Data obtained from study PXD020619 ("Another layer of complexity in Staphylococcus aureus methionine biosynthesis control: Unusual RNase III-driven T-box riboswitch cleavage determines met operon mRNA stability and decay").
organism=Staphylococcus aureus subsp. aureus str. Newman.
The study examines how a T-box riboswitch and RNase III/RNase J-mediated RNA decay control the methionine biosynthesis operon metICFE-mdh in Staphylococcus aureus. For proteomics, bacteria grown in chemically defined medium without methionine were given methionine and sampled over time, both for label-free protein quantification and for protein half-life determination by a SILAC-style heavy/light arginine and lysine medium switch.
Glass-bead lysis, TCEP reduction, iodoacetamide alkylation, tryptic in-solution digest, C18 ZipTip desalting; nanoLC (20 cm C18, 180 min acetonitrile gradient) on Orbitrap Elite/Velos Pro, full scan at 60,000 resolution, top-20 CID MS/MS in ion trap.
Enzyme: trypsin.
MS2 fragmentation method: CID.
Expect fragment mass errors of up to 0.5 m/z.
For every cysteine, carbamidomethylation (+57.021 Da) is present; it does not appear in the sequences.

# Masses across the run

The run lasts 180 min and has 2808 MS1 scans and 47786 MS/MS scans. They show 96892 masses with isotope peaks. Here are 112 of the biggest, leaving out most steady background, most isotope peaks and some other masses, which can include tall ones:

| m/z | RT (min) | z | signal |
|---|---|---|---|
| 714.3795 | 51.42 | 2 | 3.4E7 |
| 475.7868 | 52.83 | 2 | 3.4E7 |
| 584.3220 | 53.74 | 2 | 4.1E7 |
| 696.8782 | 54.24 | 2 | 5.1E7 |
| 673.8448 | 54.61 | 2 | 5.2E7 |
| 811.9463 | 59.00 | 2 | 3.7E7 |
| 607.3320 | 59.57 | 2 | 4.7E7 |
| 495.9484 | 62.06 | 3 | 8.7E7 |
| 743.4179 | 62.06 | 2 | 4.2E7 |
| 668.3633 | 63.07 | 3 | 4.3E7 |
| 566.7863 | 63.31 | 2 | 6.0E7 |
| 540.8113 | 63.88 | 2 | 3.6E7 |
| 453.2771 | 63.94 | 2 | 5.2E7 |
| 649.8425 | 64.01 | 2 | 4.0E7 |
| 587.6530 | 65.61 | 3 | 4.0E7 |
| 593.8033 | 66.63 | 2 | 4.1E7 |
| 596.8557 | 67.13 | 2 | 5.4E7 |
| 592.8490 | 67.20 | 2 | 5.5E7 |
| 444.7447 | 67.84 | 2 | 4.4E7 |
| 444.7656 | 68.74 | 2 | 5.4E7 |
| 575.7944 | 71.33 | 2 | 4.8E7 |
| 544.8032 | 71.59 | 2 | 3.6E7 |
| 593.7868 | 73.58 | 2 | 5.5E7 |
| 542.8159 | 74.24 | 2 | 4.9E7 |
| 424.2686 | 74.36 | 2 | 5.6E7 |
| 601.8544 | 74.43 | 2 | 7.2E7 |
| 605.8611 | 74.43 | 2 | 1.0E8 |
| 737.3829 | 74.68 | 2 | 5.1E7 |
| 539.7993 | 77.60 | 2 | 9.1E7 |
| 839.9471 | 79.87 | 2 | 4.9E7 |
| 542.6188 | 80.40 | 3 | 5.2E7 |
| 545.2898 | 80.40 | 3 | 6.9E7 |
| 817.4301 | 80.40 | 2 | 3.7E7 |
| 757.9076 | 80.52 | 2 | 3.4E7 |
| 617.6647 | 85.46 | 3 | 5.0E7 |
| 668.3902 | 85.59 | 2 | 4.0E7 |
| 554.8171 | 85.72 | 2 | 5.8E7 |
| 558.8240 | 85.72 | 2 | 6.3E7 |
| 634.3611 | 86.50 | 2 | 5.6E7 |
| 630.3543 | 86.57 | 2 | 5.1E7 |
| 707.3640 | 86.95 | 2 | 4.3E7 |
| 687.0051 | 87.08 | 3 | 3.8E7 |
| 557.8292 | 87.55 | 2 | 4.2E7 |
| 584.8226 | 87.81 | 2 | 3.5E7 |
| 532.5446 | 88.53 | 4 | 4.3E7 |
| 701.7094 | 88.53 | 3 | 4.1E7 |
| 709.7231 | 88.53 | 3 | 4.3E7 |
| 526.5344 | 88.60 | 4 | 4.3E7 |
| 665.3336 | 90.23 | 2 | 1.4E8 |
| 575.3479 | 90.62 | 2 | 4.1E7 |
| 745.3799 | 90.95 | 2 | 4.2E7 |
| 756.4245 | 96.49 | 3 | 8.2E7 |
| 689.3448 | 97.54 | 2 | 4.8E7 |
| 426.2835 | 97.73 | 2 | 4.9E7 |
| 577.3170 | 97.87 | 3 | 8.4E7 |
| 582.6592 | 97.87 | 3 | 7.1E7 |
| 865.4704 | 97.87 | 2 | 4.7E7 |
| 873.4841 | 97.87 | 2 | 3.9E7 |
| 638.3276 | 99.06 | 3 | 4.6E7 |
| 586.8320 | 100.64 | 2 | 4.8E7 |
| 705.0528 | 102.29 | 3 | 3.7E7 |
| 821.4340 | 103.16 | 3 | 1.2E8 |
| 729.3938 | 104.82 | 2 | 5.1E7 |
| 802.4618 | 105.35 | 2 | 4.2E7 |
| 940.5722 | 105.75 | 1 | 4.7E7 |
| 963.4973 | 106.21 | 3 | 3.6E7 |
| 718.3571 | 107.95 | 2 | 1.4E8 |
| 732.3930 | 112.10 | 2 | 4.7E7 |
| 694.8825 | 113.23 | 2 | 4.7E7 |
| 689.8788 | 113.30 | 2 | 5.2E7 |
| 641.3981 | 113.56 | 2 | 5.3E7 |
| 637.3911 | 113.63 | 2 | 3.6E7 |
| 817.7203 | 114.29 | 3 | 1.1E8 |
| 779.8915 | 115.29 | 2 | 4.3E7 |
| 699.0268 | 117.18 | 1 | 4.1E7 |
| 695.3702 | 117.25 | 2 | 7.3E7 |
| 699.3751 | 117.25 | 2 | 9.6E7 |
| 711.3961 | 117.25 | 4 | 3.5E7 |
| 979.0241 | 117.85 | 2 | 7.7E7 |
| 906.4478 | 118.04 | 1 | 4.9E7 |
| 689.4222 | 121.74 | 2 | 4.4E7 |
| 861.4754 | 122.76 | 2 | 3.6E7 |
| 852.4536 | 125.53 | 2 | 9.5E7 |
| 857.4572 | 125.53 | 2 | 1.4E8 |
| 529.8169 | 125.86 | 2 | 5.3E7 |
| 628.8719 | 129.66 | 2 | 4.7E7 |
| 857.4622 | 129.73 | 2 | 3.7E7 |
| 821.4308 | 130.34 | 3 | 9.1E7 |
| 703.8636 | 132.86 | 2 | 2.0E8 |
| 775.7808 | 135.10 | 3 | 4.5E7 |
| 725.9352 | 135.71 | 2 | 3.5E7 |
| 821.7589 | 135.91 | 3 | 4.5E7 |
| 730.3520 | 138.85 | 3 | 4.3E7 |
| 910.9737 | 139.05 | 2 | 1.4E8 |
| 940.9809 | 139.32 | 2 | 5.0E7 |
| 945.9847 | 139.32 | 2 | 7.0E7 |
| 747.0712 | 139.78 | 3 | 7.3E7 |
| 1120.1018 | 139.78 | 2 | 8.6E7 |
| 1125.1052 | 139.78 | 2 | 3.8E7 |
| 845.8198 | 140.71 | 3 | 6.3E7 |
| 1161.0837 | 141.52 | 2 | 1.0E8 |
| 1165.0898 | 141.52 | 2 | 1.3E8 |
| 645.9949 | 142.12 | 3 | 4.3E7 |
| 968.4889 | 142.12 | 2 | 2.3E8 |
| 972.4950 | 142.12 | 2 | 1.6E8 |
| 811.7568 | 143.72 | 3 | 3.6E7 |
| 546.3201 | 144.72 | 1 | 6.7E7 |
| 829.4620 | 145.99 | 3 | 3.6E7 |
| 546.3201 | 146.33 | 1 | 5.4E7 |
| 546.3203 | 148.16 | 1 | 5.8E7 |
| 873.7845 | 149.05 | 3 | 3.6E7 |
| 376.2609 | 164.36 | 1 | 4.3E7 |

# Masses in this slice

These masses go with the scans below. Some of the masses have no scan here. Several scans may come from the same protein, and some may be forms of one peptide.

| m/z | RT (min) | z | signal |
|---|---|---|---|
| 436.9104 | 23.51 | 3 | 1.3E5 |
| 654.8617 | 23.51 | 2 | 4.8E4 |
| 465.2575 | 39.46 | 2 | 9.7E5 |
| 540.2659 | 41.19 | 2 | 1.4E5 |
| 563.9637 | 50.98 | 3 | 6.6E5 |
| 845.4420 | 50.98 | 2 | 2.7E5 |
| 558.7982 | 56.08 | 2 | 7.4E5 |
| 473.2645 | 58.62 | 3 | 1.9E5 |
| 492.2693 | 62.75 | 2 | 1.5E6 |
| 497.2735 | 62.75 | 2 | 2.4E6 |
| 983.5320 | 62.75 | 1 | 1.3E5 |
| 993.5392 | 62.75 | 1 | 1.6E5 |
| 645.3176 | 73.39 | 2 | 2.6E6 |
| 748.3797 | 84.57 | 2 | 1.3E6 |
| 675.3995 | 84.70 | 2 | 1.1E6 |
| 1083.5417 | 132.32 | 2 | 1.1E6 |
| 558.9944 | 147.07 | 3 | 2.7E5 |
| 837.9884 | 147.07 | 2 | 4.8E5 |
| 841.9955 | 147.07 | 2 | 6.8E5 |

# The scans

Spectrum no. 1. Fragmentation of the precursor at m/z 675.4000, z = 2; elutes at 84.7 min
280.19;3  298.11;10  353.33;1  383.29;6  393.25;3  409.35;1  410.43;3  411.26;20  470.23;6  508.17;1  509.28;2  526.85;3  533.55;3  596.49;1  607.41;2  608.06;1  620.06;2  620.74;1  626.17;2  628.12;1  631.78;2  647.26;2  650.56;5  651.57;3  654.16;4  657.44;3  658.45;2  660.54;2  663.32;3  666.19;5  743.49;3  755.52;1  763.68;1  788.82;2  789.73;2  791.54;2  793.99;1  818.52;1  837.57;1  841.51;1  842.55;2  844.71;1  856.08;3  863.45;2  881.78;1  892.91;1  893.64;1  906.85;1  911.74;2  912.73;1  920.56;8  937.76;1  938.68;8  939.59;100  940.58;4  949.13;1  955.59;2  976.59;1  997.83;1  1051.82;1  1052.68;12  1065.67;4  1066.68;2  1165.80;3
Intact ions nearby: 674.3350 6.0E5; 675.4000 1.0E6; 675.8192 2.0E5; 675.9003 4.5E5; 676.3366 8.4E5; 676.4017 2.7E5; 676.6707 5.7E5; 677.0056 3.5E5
Match: SPILPVAYVGPTK[Label:13C(6)15N(2)]
How sure: very high
From: 1-acyl-sn-glycerol-3-phosphate acyltransferase (plsC, A0A0H3K8S4)
Assigned peaks: 280.19 [b3-H2O], 298.11 [b3], 383.29 [a4], 410.43 [y4], 411.26 [b4], 470.23 [y9(2+)], 526.85 [y10(2+)], 650.56 [a7], 743.49 [y7], 939.59 [y9], 940.58 [b9], 1052.68 [y10], 1165.80 [y11]

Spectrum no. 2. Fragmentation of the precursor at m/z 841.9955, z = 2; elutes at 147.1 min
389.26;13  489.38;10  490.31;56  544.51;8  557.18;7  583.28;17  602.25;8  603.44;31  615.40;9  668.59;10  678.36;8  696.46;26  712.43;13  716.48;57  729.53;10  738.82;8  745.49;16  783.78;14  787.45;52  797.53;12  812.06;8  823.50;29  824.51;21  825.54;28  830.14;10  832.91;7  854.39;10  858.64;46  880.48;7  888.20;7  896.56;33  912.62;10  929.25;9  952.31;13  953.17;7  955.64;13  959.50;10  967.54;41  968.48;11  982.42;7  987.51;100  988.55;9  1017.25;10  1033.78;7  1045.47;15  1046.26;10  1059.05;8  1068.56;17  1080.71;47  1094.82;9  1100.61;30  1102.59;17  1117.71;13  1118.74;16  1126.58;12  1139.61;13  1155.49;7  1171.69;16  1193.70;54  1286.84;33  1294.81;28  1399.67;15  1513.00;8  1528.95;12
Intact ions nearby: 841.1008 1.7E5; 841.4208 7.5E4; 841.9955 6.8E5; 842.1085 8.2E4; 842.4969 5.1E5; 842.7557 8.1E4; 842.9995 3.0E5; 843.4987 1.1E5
Match: AVLIDAIEAALITAYK[Label:13C(6)15N(2)]
How sure: very high
From: Transcription termination/antitermination protein NusA (nusA, A0A0H3K8E2)
Assigned peaks: 389.26 [y3], 490.31 [y4], 583.28 [b6], 603.44 [y5], 678.36 [b7-H2O], 696.46 [b7], 716.48 [y6], 787.45 [y7], 797.53 [a8 or y15-H2O(2+)], 825.54 [b8], 832.91 [p-H2O(2+)], 858.64 [y8], 896.56 [b9], 967.54 [b10], 968.48 [b10 iso1], 987.51 [y9], 988.55 [y9 iso1], 1080.71 [b11], 1100.61 [y10], 1171.69 [y11], 1193.70 [b12], 1286.84 [y12], 1294.81 [b13], 1513.00 [y14], 1528.95 [b15]

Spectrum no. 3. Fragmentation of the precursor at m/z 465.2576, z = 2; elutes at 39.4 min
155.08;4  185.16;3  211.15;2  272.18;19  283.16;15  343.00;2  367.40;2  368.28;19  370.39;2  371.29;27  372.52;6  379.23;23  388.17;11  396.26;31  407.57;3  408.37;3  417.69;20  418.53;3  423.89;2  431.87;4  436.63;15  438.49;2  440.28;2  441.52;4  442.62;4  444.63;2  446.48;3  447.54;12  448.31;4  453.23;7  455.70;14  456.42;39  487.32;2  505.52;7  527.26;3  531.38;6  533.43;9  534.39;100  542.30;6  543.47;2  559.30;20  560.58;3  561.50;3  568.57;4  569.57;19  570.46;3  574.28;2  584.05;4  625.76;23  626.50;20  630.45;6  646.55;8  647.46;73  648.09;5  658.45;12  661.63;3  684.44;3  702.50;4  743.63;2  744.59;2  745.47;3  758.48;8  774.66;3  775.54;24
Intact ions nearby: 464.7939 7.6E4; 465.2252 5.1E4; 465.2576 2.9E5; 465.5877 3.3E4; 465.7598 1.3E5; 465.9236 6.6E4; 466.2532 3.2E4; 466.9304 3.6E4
Match: GPQIYVSR[Label:13C(6)15N(4)]
How sure: very high
From: Transcription termination/antitermination protein NusA (nusA, A0A0H3K8E2)
Assigned peaks: 155.08 [b2], 185.16 [y1], 272.18 [y2], 283.16 [b3], 368.28 [a4], 371.29 [y3], 379.23 [b4-NH3], 396.26 [b4], 456.42 [p-H2O(2+)], 531.38 [a5], 534.39 [y4], 542.30 [b5-NH3], 543.47 [b5-NH3 iso1], 559.30 [b5], 647.46 [y5], 658.45 [b6], 745.47 [b7], 758.48 [y6-NH3], 775.54 [y6]

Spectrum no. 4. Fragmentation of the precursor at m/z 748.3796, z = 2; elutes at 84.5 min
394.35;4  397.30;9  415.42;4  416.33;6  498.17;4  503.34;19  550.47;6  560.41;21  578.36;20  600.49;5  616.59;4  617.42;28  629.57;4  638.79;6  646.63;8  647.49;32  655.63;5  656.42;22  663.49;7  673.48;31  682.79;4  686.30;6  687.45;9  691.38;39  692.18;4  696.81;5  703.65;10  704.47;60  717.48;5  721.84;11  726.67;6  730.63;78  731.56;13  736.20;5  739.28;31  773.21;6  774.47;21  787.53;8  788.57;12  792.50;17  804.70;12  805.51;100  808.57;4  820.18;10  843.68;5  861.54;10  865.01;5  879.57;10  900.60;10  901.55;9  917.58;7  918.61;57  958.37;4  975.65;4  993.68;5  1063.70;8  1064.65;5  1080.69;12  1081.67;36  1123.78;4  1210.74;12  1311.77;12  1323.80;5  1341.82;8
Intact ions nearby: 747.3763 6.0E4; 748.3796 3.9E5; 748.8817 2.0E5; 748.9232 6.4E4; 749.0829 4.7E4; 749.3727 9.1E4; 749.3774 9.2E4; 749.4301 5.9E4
Match: ALTEYLTSNSNFK[Label:13C(6)15N(2)]
How sure: very high
From: Zinc metalloproteinase aureolysin (aur, P81177)
Assigned peaks: 394.35 [y7-H2O(2+)], 397.30 [b4-H2O], 415.42 [b4], 416.33 [y3], 503.34 [y4], 550.47 [a5], 560.41 [b5-H2O], 578.36 [b5], 600.49 [y5-NH3], 617.42 [y5], 647.49 [y11-H2O(2+)], 656.42 [y11(2+)], 663.49 [a6], 673.48 [b6-H2O], 687.45 [y6-NH3], 691.38 [b6], 704.47 [y6], 739.28 [p-H2O(2+)], 774.47 [b7-H2O], 787.53 [y7-H2O], 788.57 [y7-NH3], 792.50 [b7], 805.51 [y7], 861.54 [b8-H2O], 879.57 [b8], 900.60 [y8-H2O], 918.61 [y8], 975.65 [b9-H2O], 993.68 [b9], 1063.70 [b10-NH3 or y9-H2O], 1080.69 [b10], 1081.67 [y9], 1210.74 [y10], 1311.77 [y11], 1323.80 [b12-H2O], 1341.82 [b12]

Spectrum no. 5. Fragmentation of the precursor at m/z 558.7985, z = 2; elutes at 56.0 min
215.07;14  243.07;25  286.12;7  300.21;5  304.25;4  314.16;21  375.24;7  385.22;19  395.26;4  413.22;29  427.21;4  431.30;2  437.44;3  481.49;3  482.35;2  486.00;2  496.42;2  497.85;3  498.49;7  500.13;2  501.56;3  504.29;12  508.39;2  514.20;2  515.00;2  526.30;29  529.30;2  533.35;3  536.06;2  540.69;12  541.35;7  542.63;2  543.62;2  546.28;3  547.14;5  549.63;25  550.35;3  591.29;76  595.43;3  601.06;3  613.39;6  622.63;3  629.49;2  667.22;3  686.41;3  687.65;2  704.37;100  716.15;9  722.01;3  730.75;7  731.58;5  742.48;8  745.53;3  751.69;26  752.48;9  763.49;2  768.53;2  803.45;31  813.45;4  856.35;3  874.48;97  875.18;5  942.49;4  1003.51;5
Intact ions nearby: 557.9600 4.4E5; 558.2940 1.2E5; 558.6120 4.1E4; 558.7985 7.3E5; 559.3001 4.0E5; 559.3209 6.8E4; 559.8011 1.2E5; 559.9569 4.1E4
Match: IEAVLSEAER
How sure: very high
From: Transcription termination/antitermination protein NusA (nusA, A0A0H3K8E2)
Assigned peaks: 215.07 [a2], 243.07 [b2], 304.25 [y2], 314.16 [b3], 375.24 [y3], 385.22 [a4], 395.26 [b4-H2O], 413.22 [b4], 504.29 [y4], 508.39 [b5-H2O], 526.30 [b5], 549.63 [p-H2O(2+)], 591.29 [y5], 595.43 [b6-H2O], 613.39 [b6], 686.41 [y6-H2O], 704.37 [y6], 742.48 [b7], 803.45 [y7], 813.45 [b8], 874.48 [y8], 942.49 [b9], 1003.51 [y9]

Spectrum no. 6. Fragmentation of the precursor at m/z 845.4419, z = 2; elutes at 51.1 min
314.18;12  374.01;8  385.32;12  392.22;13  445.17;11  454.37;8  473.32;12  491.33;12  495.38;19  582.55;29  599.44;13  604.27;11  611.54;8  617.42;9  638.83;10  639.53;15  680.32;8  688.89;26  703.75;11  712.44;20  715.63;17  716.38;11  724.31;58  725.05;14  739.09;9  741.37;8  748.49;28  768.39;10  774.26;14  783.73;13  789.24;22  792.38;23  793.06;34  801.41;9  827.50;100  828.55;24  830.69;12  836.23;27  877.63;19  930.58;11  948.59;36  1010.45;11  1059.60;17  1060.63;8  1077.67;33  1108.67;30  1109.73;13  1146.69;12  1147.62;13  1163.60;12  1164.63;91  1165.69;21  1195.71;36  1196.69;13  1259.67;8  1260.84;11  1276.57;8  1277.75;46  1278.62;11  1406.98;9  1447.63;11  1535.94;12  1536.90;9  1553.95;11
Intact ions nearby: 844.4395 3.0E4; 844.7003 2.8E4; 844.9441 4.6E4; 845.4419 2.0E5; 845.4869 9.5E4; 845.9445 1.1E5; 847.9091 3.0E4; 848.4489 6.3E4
Compared with scan 5, the neutral mass is about 573.29 Da heavier. The peaks in common include that scan's b3. Moved by the same mass: scan 5's y2 to 877.63 (y7 here), y3 to 948.59 (y8 here), y4 to 1077.67 (y9 here), y5 to 1164.63 (y10 here), y6 to 1277.75 (y11 here).
Match: IEAVLSEAER[Label:13C(6)15N(4)]SPNEK[Label:13C(6)15N(2)]
How sure: very high
From: Transcription termination/antitermination protein NusA (nusA, A0A0H3K8E2)
Assigned peaks: 314.18 [b3], 385.32 [a4], 495.38 [y4], 639.53 [y11(2+)], 688.89 [y12(2+)], 724.31 [y13(2+)], 748.49 [y6], 789.24 [y14(2+)], 877.63 [y7], 930.58 [y8-H2O], 948.59 [y8], 1059.60 [y9-H2O], 1077.67 [y9], 1108.67 [b10], 1109.73 [b10 iso1], 1146.69 [y10-H2O], 1147.62 [y10-NH3], 1164.63 [y10], 1165.69 [y10 iso1], 1195.71 [b11], 1196.69 [b11 iso1], 1277.75 [y11], 1278.62 [y11 iso1], 1535.94 [b14], 1536.90 [b14 iso1]

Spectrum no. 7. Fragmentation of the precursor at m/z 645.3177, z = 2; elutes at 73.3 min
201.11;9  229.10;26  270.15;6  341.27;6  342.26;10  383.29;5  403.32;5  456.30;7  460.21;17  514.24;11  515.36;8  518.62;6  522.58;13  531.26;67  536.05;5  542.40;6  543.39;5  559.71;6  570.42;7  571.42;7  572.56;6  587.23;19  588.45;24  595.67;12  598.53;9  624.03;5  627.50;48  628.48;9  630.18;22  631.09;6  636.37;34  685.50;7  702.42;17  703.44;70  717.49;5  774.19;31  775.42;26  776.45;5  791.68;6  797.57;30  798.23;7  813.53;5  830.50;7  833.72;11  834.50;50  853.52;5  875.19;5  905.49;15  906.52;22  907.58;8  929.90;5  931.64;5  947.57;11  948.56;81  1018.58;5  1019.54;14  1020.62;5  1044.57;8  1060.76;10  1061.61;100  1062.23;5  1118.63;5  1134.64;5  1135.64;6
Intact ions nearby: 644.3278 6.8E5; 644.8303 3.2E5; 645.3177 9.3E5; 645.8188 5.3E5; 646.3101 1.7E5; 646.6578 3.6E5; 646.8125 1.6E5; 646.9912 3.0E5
Match: VELNMDQGTFK[Label:13C(6)15N(2)]
How sure: very high
From: Transcription termination/antitermination protein NusA (nusA, A0A0H3K8E2)
Assigned peaks: 201.11 [a2], 229.10 [b2], 342.26 [b3], 403.32 [y3], 456.30 [b4], 460.21 [y4], 522.58 [y9-H2O(2+)], 531.26 [y9(2+)], 588.45 [y5], 636.37 [p-H2O(2+)], 702.42 [b6], 703.44 [y6], 813.53 [b7-NH3], 830.50 [b7], 834.50 [y7], 948.56 [y8], 1044.57 [y9-NH3], 1061.61 [y9], 1118.63 [b10-NH3], 1135.64 [b10]

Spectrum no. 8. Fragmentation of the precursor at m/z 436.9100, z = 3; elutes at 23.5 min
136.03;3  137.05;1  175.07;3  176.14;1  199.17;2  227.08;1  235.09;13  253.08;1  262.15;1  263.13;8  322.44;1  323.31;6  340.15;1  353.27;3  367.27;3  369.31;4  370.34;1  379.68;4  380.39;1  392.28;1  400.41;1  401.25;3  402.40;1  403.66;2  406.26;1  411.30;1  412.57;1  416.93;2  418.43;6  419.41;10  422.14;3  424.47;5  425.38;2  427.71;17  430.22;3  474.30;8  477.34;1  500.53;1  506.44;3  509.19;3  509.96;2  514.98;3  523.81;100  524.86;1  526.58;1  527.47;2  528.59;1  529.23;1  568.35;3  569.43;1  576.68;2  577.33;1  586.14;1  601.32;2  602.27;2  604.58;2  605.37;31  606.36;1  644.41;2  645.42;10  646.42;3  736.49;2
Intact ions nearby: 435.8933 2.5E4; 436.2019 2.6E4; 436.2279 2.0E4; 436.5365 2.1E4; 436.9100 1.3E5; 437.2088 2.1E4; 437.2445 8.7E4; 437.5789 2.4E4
Match: VYVNKVEQTTK
How sure: very high
From: Transcription termination/antitermination protein NusA (nusA, A0A0H3K8E2)
Assigned peaks: 136.03 [immonium Y], 235.09 [a2], 263.13 [b2], 353.27 [y6(2+)], 416.93 [b7(2+)], 474.30 [y8(2+)], 523.81 [y9(2+)], 605.37 [y10(2+)]

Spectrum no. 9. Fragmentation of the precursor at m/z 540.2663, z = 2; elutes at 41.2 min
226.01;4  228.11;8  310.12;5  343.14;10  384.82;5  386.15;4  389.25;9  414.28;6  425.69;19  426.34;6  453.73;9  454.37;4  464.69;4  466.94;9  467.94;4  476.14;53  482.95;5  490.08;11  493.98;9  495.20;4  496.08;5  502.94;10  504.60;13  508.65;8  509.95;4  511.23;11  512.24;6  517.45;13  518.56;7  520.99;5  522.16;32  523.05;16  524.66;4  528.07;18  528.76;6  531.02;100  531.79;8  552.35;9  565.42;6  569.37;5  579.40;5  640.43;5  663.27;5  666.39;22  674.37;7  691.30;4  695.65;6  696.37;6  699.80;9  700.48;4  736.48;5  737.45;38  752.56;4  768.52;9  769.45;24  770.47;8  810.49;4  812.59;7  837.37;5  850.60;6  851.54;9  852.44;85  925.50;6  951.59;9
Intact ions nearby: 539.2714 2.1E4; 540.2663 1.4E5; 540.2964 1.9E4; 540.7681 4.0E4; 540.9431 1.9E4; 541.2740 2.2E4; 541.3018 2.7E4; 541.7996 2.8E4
Match: AGVDANYYAK[Label:13C(6)15N(2)]
How sure: very high
From: Zinc metalloproteinase aureolysin (aur, P81177)
Assigned peaks: 228.11 [b3], 343.14 [b4], 389.25 [y3], 414.28 [b5], 476.14 [y8(2+)], 511.23 [b6-NH3], 531.02 [p-H2O(2+)], 552.35 [y4], 666.39 [y5], 674.37 [b7-NH3], 691.30 [b7], 737.45 [y6], 837.37 [b8-NH3], 852.44 [y7], 925.50 [b9], 951.59 [y8]

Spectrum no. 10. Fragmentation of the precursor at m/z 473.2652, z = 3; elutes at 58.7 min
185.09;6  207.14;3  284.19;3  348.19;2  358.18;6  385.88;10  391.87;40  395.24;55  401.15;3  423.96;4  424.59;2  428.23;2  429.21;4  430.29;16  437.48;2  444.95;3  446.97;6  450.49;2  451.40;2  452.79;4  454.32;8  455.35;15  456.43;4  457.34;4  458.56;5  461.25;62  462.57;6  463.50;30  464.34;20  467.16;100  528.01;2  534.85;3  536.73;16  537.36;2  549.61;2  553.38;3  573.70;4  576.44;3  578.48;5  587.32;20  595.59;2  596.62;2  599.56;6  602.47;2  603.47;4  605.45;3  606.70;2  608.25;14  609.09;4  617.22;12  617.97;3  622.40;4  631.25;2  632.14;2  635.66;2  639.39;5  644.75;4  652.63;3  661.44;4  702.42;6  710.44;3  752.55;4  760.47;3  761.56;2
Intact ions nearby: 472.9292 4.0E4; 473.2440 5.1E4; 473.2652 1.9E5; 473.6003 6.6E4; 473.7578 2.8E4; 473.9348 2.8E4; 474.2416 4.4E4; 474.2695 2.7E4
Match: EDTFK[Label:13C(6)15N(2)]PIR[Label:13C(6)15N(4)]LDR[Label:13C(6)15N(4)]
How sure: very high
From: 4-hydroxybenzoyl-CoA thioesterase (NWMN_1264, A0A0H3KG99)
Assigned peaks: 185.09 [y1], 391.87 [y9(3+)], 395.24 [y6(2+)], 430.29 [y10(3+)], 463.50 [y7(2+)], 467.16 [p-H2O(3+)], 536.73 [y8(2+)], 587.32 [y9(2+)], 608.25 [b10-H2O(2+)], 617.22 [b10(2+)]

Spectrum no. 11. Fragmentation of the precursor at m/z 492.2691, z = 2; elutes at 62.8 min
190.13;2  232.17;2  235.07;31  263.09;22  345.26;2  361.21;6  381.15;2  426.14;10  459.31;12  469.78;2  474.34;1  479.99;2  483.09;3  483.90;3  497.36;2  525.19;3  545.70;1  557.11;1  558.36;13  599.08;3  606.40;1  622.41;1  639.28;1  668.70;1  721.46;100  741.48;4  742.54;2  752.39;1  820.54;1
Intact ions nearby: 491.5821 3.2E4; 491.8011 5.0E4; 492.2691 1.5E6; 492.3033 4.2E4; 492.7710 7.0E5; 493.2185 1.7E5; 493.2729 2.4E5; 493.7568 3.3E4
Match: YVYVNLGR
How sure: very high
From: Transcription termination/antitermination protein NusA (nusA, A0A0H3K8E2)
Assigned peaks: 232.17 [y2], 235.07 [a2], 263.09 [b2], 345.26 [y3], 361.21 [y6(2+)], 426.14 [b3], 459.31 [y4], 525.19 [b4], 558.36 [y5], 721.46 [y6], 752.39 [b6]

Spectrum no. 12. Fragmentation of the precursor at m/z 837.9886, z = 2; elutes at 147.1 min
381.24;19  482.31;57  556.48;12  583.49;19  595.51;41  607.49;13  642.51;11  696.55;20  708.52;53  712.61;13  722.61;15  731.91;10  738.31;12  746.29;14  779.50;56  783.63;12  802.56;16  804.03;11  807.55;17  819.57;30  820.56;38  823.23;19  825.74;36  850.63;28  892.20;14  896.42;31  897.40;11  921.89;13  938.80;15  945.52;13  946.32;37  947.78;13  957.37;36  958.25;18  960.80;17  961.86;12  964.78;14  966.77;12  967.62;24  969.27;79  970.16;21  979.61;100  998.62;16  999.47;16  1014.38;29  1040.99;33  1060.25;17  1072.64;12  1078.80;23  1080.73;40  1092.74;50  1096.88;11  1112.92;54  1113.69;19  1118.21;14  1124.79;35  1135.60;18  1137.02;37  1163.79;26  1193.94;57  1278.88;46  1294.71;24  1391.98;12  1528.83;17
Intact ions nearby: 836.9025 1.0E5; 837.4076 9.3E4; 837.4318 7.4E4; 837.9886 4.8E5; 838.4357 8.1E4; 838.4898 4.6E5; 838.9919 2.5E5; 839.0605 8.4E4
Compared with scan 2, the neutral mass is about 8.01 Da lighter. Shared peaks include scan 2's b6, b7, b10, b11, b12, b13 and b15. Moved by the same mass: scan 2's y3 to 381.24, y4 to 482.31, y5 to 595.51, y6 to 708.52, y7 to 779.50.
Match: AVLIDAIEAALITAYK
How sure: very high
From: Transcription termination/antitermination protein NusA (nusA, A0A0H3K8E2)
Assigned peaks: 381.24 [y3], 482.31 [y4], 583.49 [b6], 595.51 [y5], 696.55 [b7], 708.52 [y6], 779.50 [y7], 802.56 [y15(2+)], 807.55 [b8-H2O], 850.63 [y8], 967.62 [b10], 979.61 [y9], 1080.73 [b11], 1092.74 [y10], 1163.79 [y11], 1193.94 [b12], 1278.88 [y12], 1294.71 [b13], 1391.98 [y13], 1528.83 [b15]

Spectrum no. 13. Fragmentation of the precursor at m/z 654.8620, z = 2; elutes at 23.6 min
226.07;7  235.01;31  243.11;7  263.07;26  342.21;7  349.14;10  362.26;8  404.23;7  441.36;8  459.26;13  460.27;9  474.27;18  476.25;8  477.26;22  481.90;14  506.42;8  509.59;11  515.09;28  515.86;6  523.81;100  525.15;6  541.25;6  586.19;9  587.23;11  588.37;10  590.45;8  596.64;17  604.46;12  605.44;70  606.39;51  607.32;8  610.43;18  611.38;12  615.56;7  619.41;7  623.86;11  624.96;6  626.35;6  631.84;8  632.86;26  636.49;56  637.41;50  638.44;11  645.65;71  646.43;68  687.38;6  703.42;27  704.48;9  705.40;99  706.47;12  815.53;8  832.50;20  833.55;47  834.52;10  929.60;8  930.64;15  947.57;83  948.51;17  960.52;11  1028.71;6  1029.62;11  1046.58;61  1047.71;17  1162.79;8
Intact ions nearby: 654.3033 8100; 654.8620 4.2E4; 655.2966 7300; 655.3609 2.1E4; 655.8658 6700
The same neutral mass as scan 8, in a different charge state and at about the same time. Shared peaks include that scan's b2, y8(2+), y9(2+) and y10(2+).
Match: VYVNKVEQTTK
How sure: very high
From: Transcription termination/antitermination protein NusA (nusA, A0A0H3K8E2)
Assigned peaks: 263.07 [b2], 349.14 [y3], 362.26 [b3], 459.26 [b4-NH3 or y4-H2O], 474.27 [y8(2+)], 476.25 [b4], 477.26 [y4], 523.81 [y9(2+)], 604.46 [b5], 605.44 [y10(2+)], 645.65 [p-H2O(2+)], 687.38 [y6-H2O], 703.42 [b6], 704.48 [b6 iso1], 705.40 [y6], 706.47 [y6 iso1], 832.50 [b7], 833.55 [y7], 834.52 [y7 iso1], 947.57 [y8], 948.51 [y8 iso1], 960.52 [b8], 1028.71 [y9-H2O], 1029.62 [y9-NH3], 1046.58 [y9], 1047.71 [y9 iso1], 1162.79 [b10]

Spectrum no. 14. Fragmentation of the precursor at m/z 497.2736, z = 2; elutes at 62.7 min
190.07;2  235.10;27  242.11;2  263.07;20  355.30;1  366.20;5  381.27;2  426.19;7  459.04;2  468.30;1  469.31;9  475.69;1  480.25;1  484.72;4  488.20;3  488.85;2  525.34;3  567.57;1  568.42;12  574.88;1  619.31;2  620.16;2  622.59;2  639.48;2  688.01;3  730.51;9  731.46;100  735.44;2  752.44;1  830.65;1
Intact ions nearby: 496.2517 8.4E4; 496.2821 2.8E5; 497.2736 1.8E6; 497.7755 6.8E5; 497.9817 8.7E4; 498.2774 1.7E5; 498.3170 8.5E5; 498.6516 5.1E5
Relative to scan 11, the neutral mass is about 10.01 Da heavier. Recurring here: scan 11's b2, b3, b4 and b6. Moved by the same mass: scan 11's y2 to 242.11, y3 to 355.30, y4 to 469.31, y5 to 568.42, y6 to 731.46.
Match: YVYVNLGR[Label:13C(6)15N(4)]
How sure: very high
From: Transcription termination/antitermination protein NusA (nusA, A0A0H3K8E2)
Assigned peaks: 235.10 [a2 or y4(2+)], 242.11 [y2], 263.07 [b2], 355.30 [y3], 366.20 [y6(2+)], 426.19 [b3], 469.31 [y4], 488.20 [p-H2O(2+)], 525.34 [b4], 568.42 [y5], 639.48 [b5], 731.46 [y6], 752.44 [b6]

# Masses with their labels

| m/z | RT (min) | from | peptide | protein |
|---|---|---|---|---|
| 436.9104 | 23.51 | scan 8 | VYVNKVEQTTK | nusA |
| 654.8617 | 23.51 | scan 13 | VYVNKVEQTTK | nusA |
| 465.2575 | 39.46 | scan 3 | GPQIYVSR[Label:13C(6)15N(4)] | nusA |
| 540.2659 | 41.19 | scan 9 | AGVDANYYAK[Label:13C(6)15N(2)] | aur |
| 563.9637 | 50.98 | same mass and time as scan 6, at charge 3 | IEAVLSEAER[Label:13C(6)15N(4)]SPNEK[Label:13C(6)15N(2)] | nusA |
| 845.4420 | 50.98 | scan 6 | IEAVLSEAER[Label:13C(6)15N(4)]SPNEK[Label:13C(6)15N(2)] | nusA |
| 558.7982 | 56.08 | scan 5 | IEAVLSEAER | nusA |
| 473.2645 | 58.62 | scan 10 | EDTFK[Label:13C(6)15N(2)]PIR[Label:13C(6)15N(4)]LDR[Label:13C(6)15N(4)] | 4-hydroxybenzoyl-CoA thioesterase (A0A0H3KG99) |
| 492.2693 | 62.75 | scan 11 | YVYVNLGR | nusA |
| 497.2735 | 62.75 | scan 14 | YVYVNLGR[Label:13C(6)15N(4)] | nusA |
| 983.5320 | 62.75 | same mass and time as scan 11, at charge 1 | YVYVNLGR | nusA |
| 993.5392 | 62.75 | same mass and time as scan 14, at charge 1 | YVYVNLGR[Label:13C(6)15N(4)] | nusA |
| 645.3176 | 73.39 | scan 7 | VELNMDQGTFK[Label:13C(6)15N(2)] | nusA |
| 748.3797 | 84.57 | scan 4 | ALTEYLTSNSNFK[Label:13C(6)15N(2)] | aur |
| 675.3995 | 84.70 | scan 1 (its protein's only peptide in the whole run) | SPILPVAYVGPTK[Label:13C(6)15N(2)] | plsC (rests on one peptide) |
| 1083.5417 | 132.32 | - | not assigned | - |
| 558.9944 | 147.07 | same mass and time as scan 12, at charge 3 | AVLIDAIEAALITAYK | nusA |
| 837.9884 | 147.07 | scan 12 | AVLIDAIEAALITAYK | nusA |
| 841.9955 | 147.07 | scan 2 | AVLIDAIEAALITAYK[Label:13C(6)15N(2)] | nusA |

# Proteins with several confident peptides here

- Scans 2, 3, 5, 6, 7, 8, 11, 12, 13 and 14: 7 peptides of Transcription termination/antitermination protein NusA (nusA, A0A0H3K8E2). These scans cover residues 22-37, 48-58, 150-172 and 181-199 of its 391 residues.
- Scans 4 and 9: 2 peptides of Zinc metalloproteinase aureolysin (aur, P81177). These scans cover residues 274-283 and 465-477 of its 509 residues.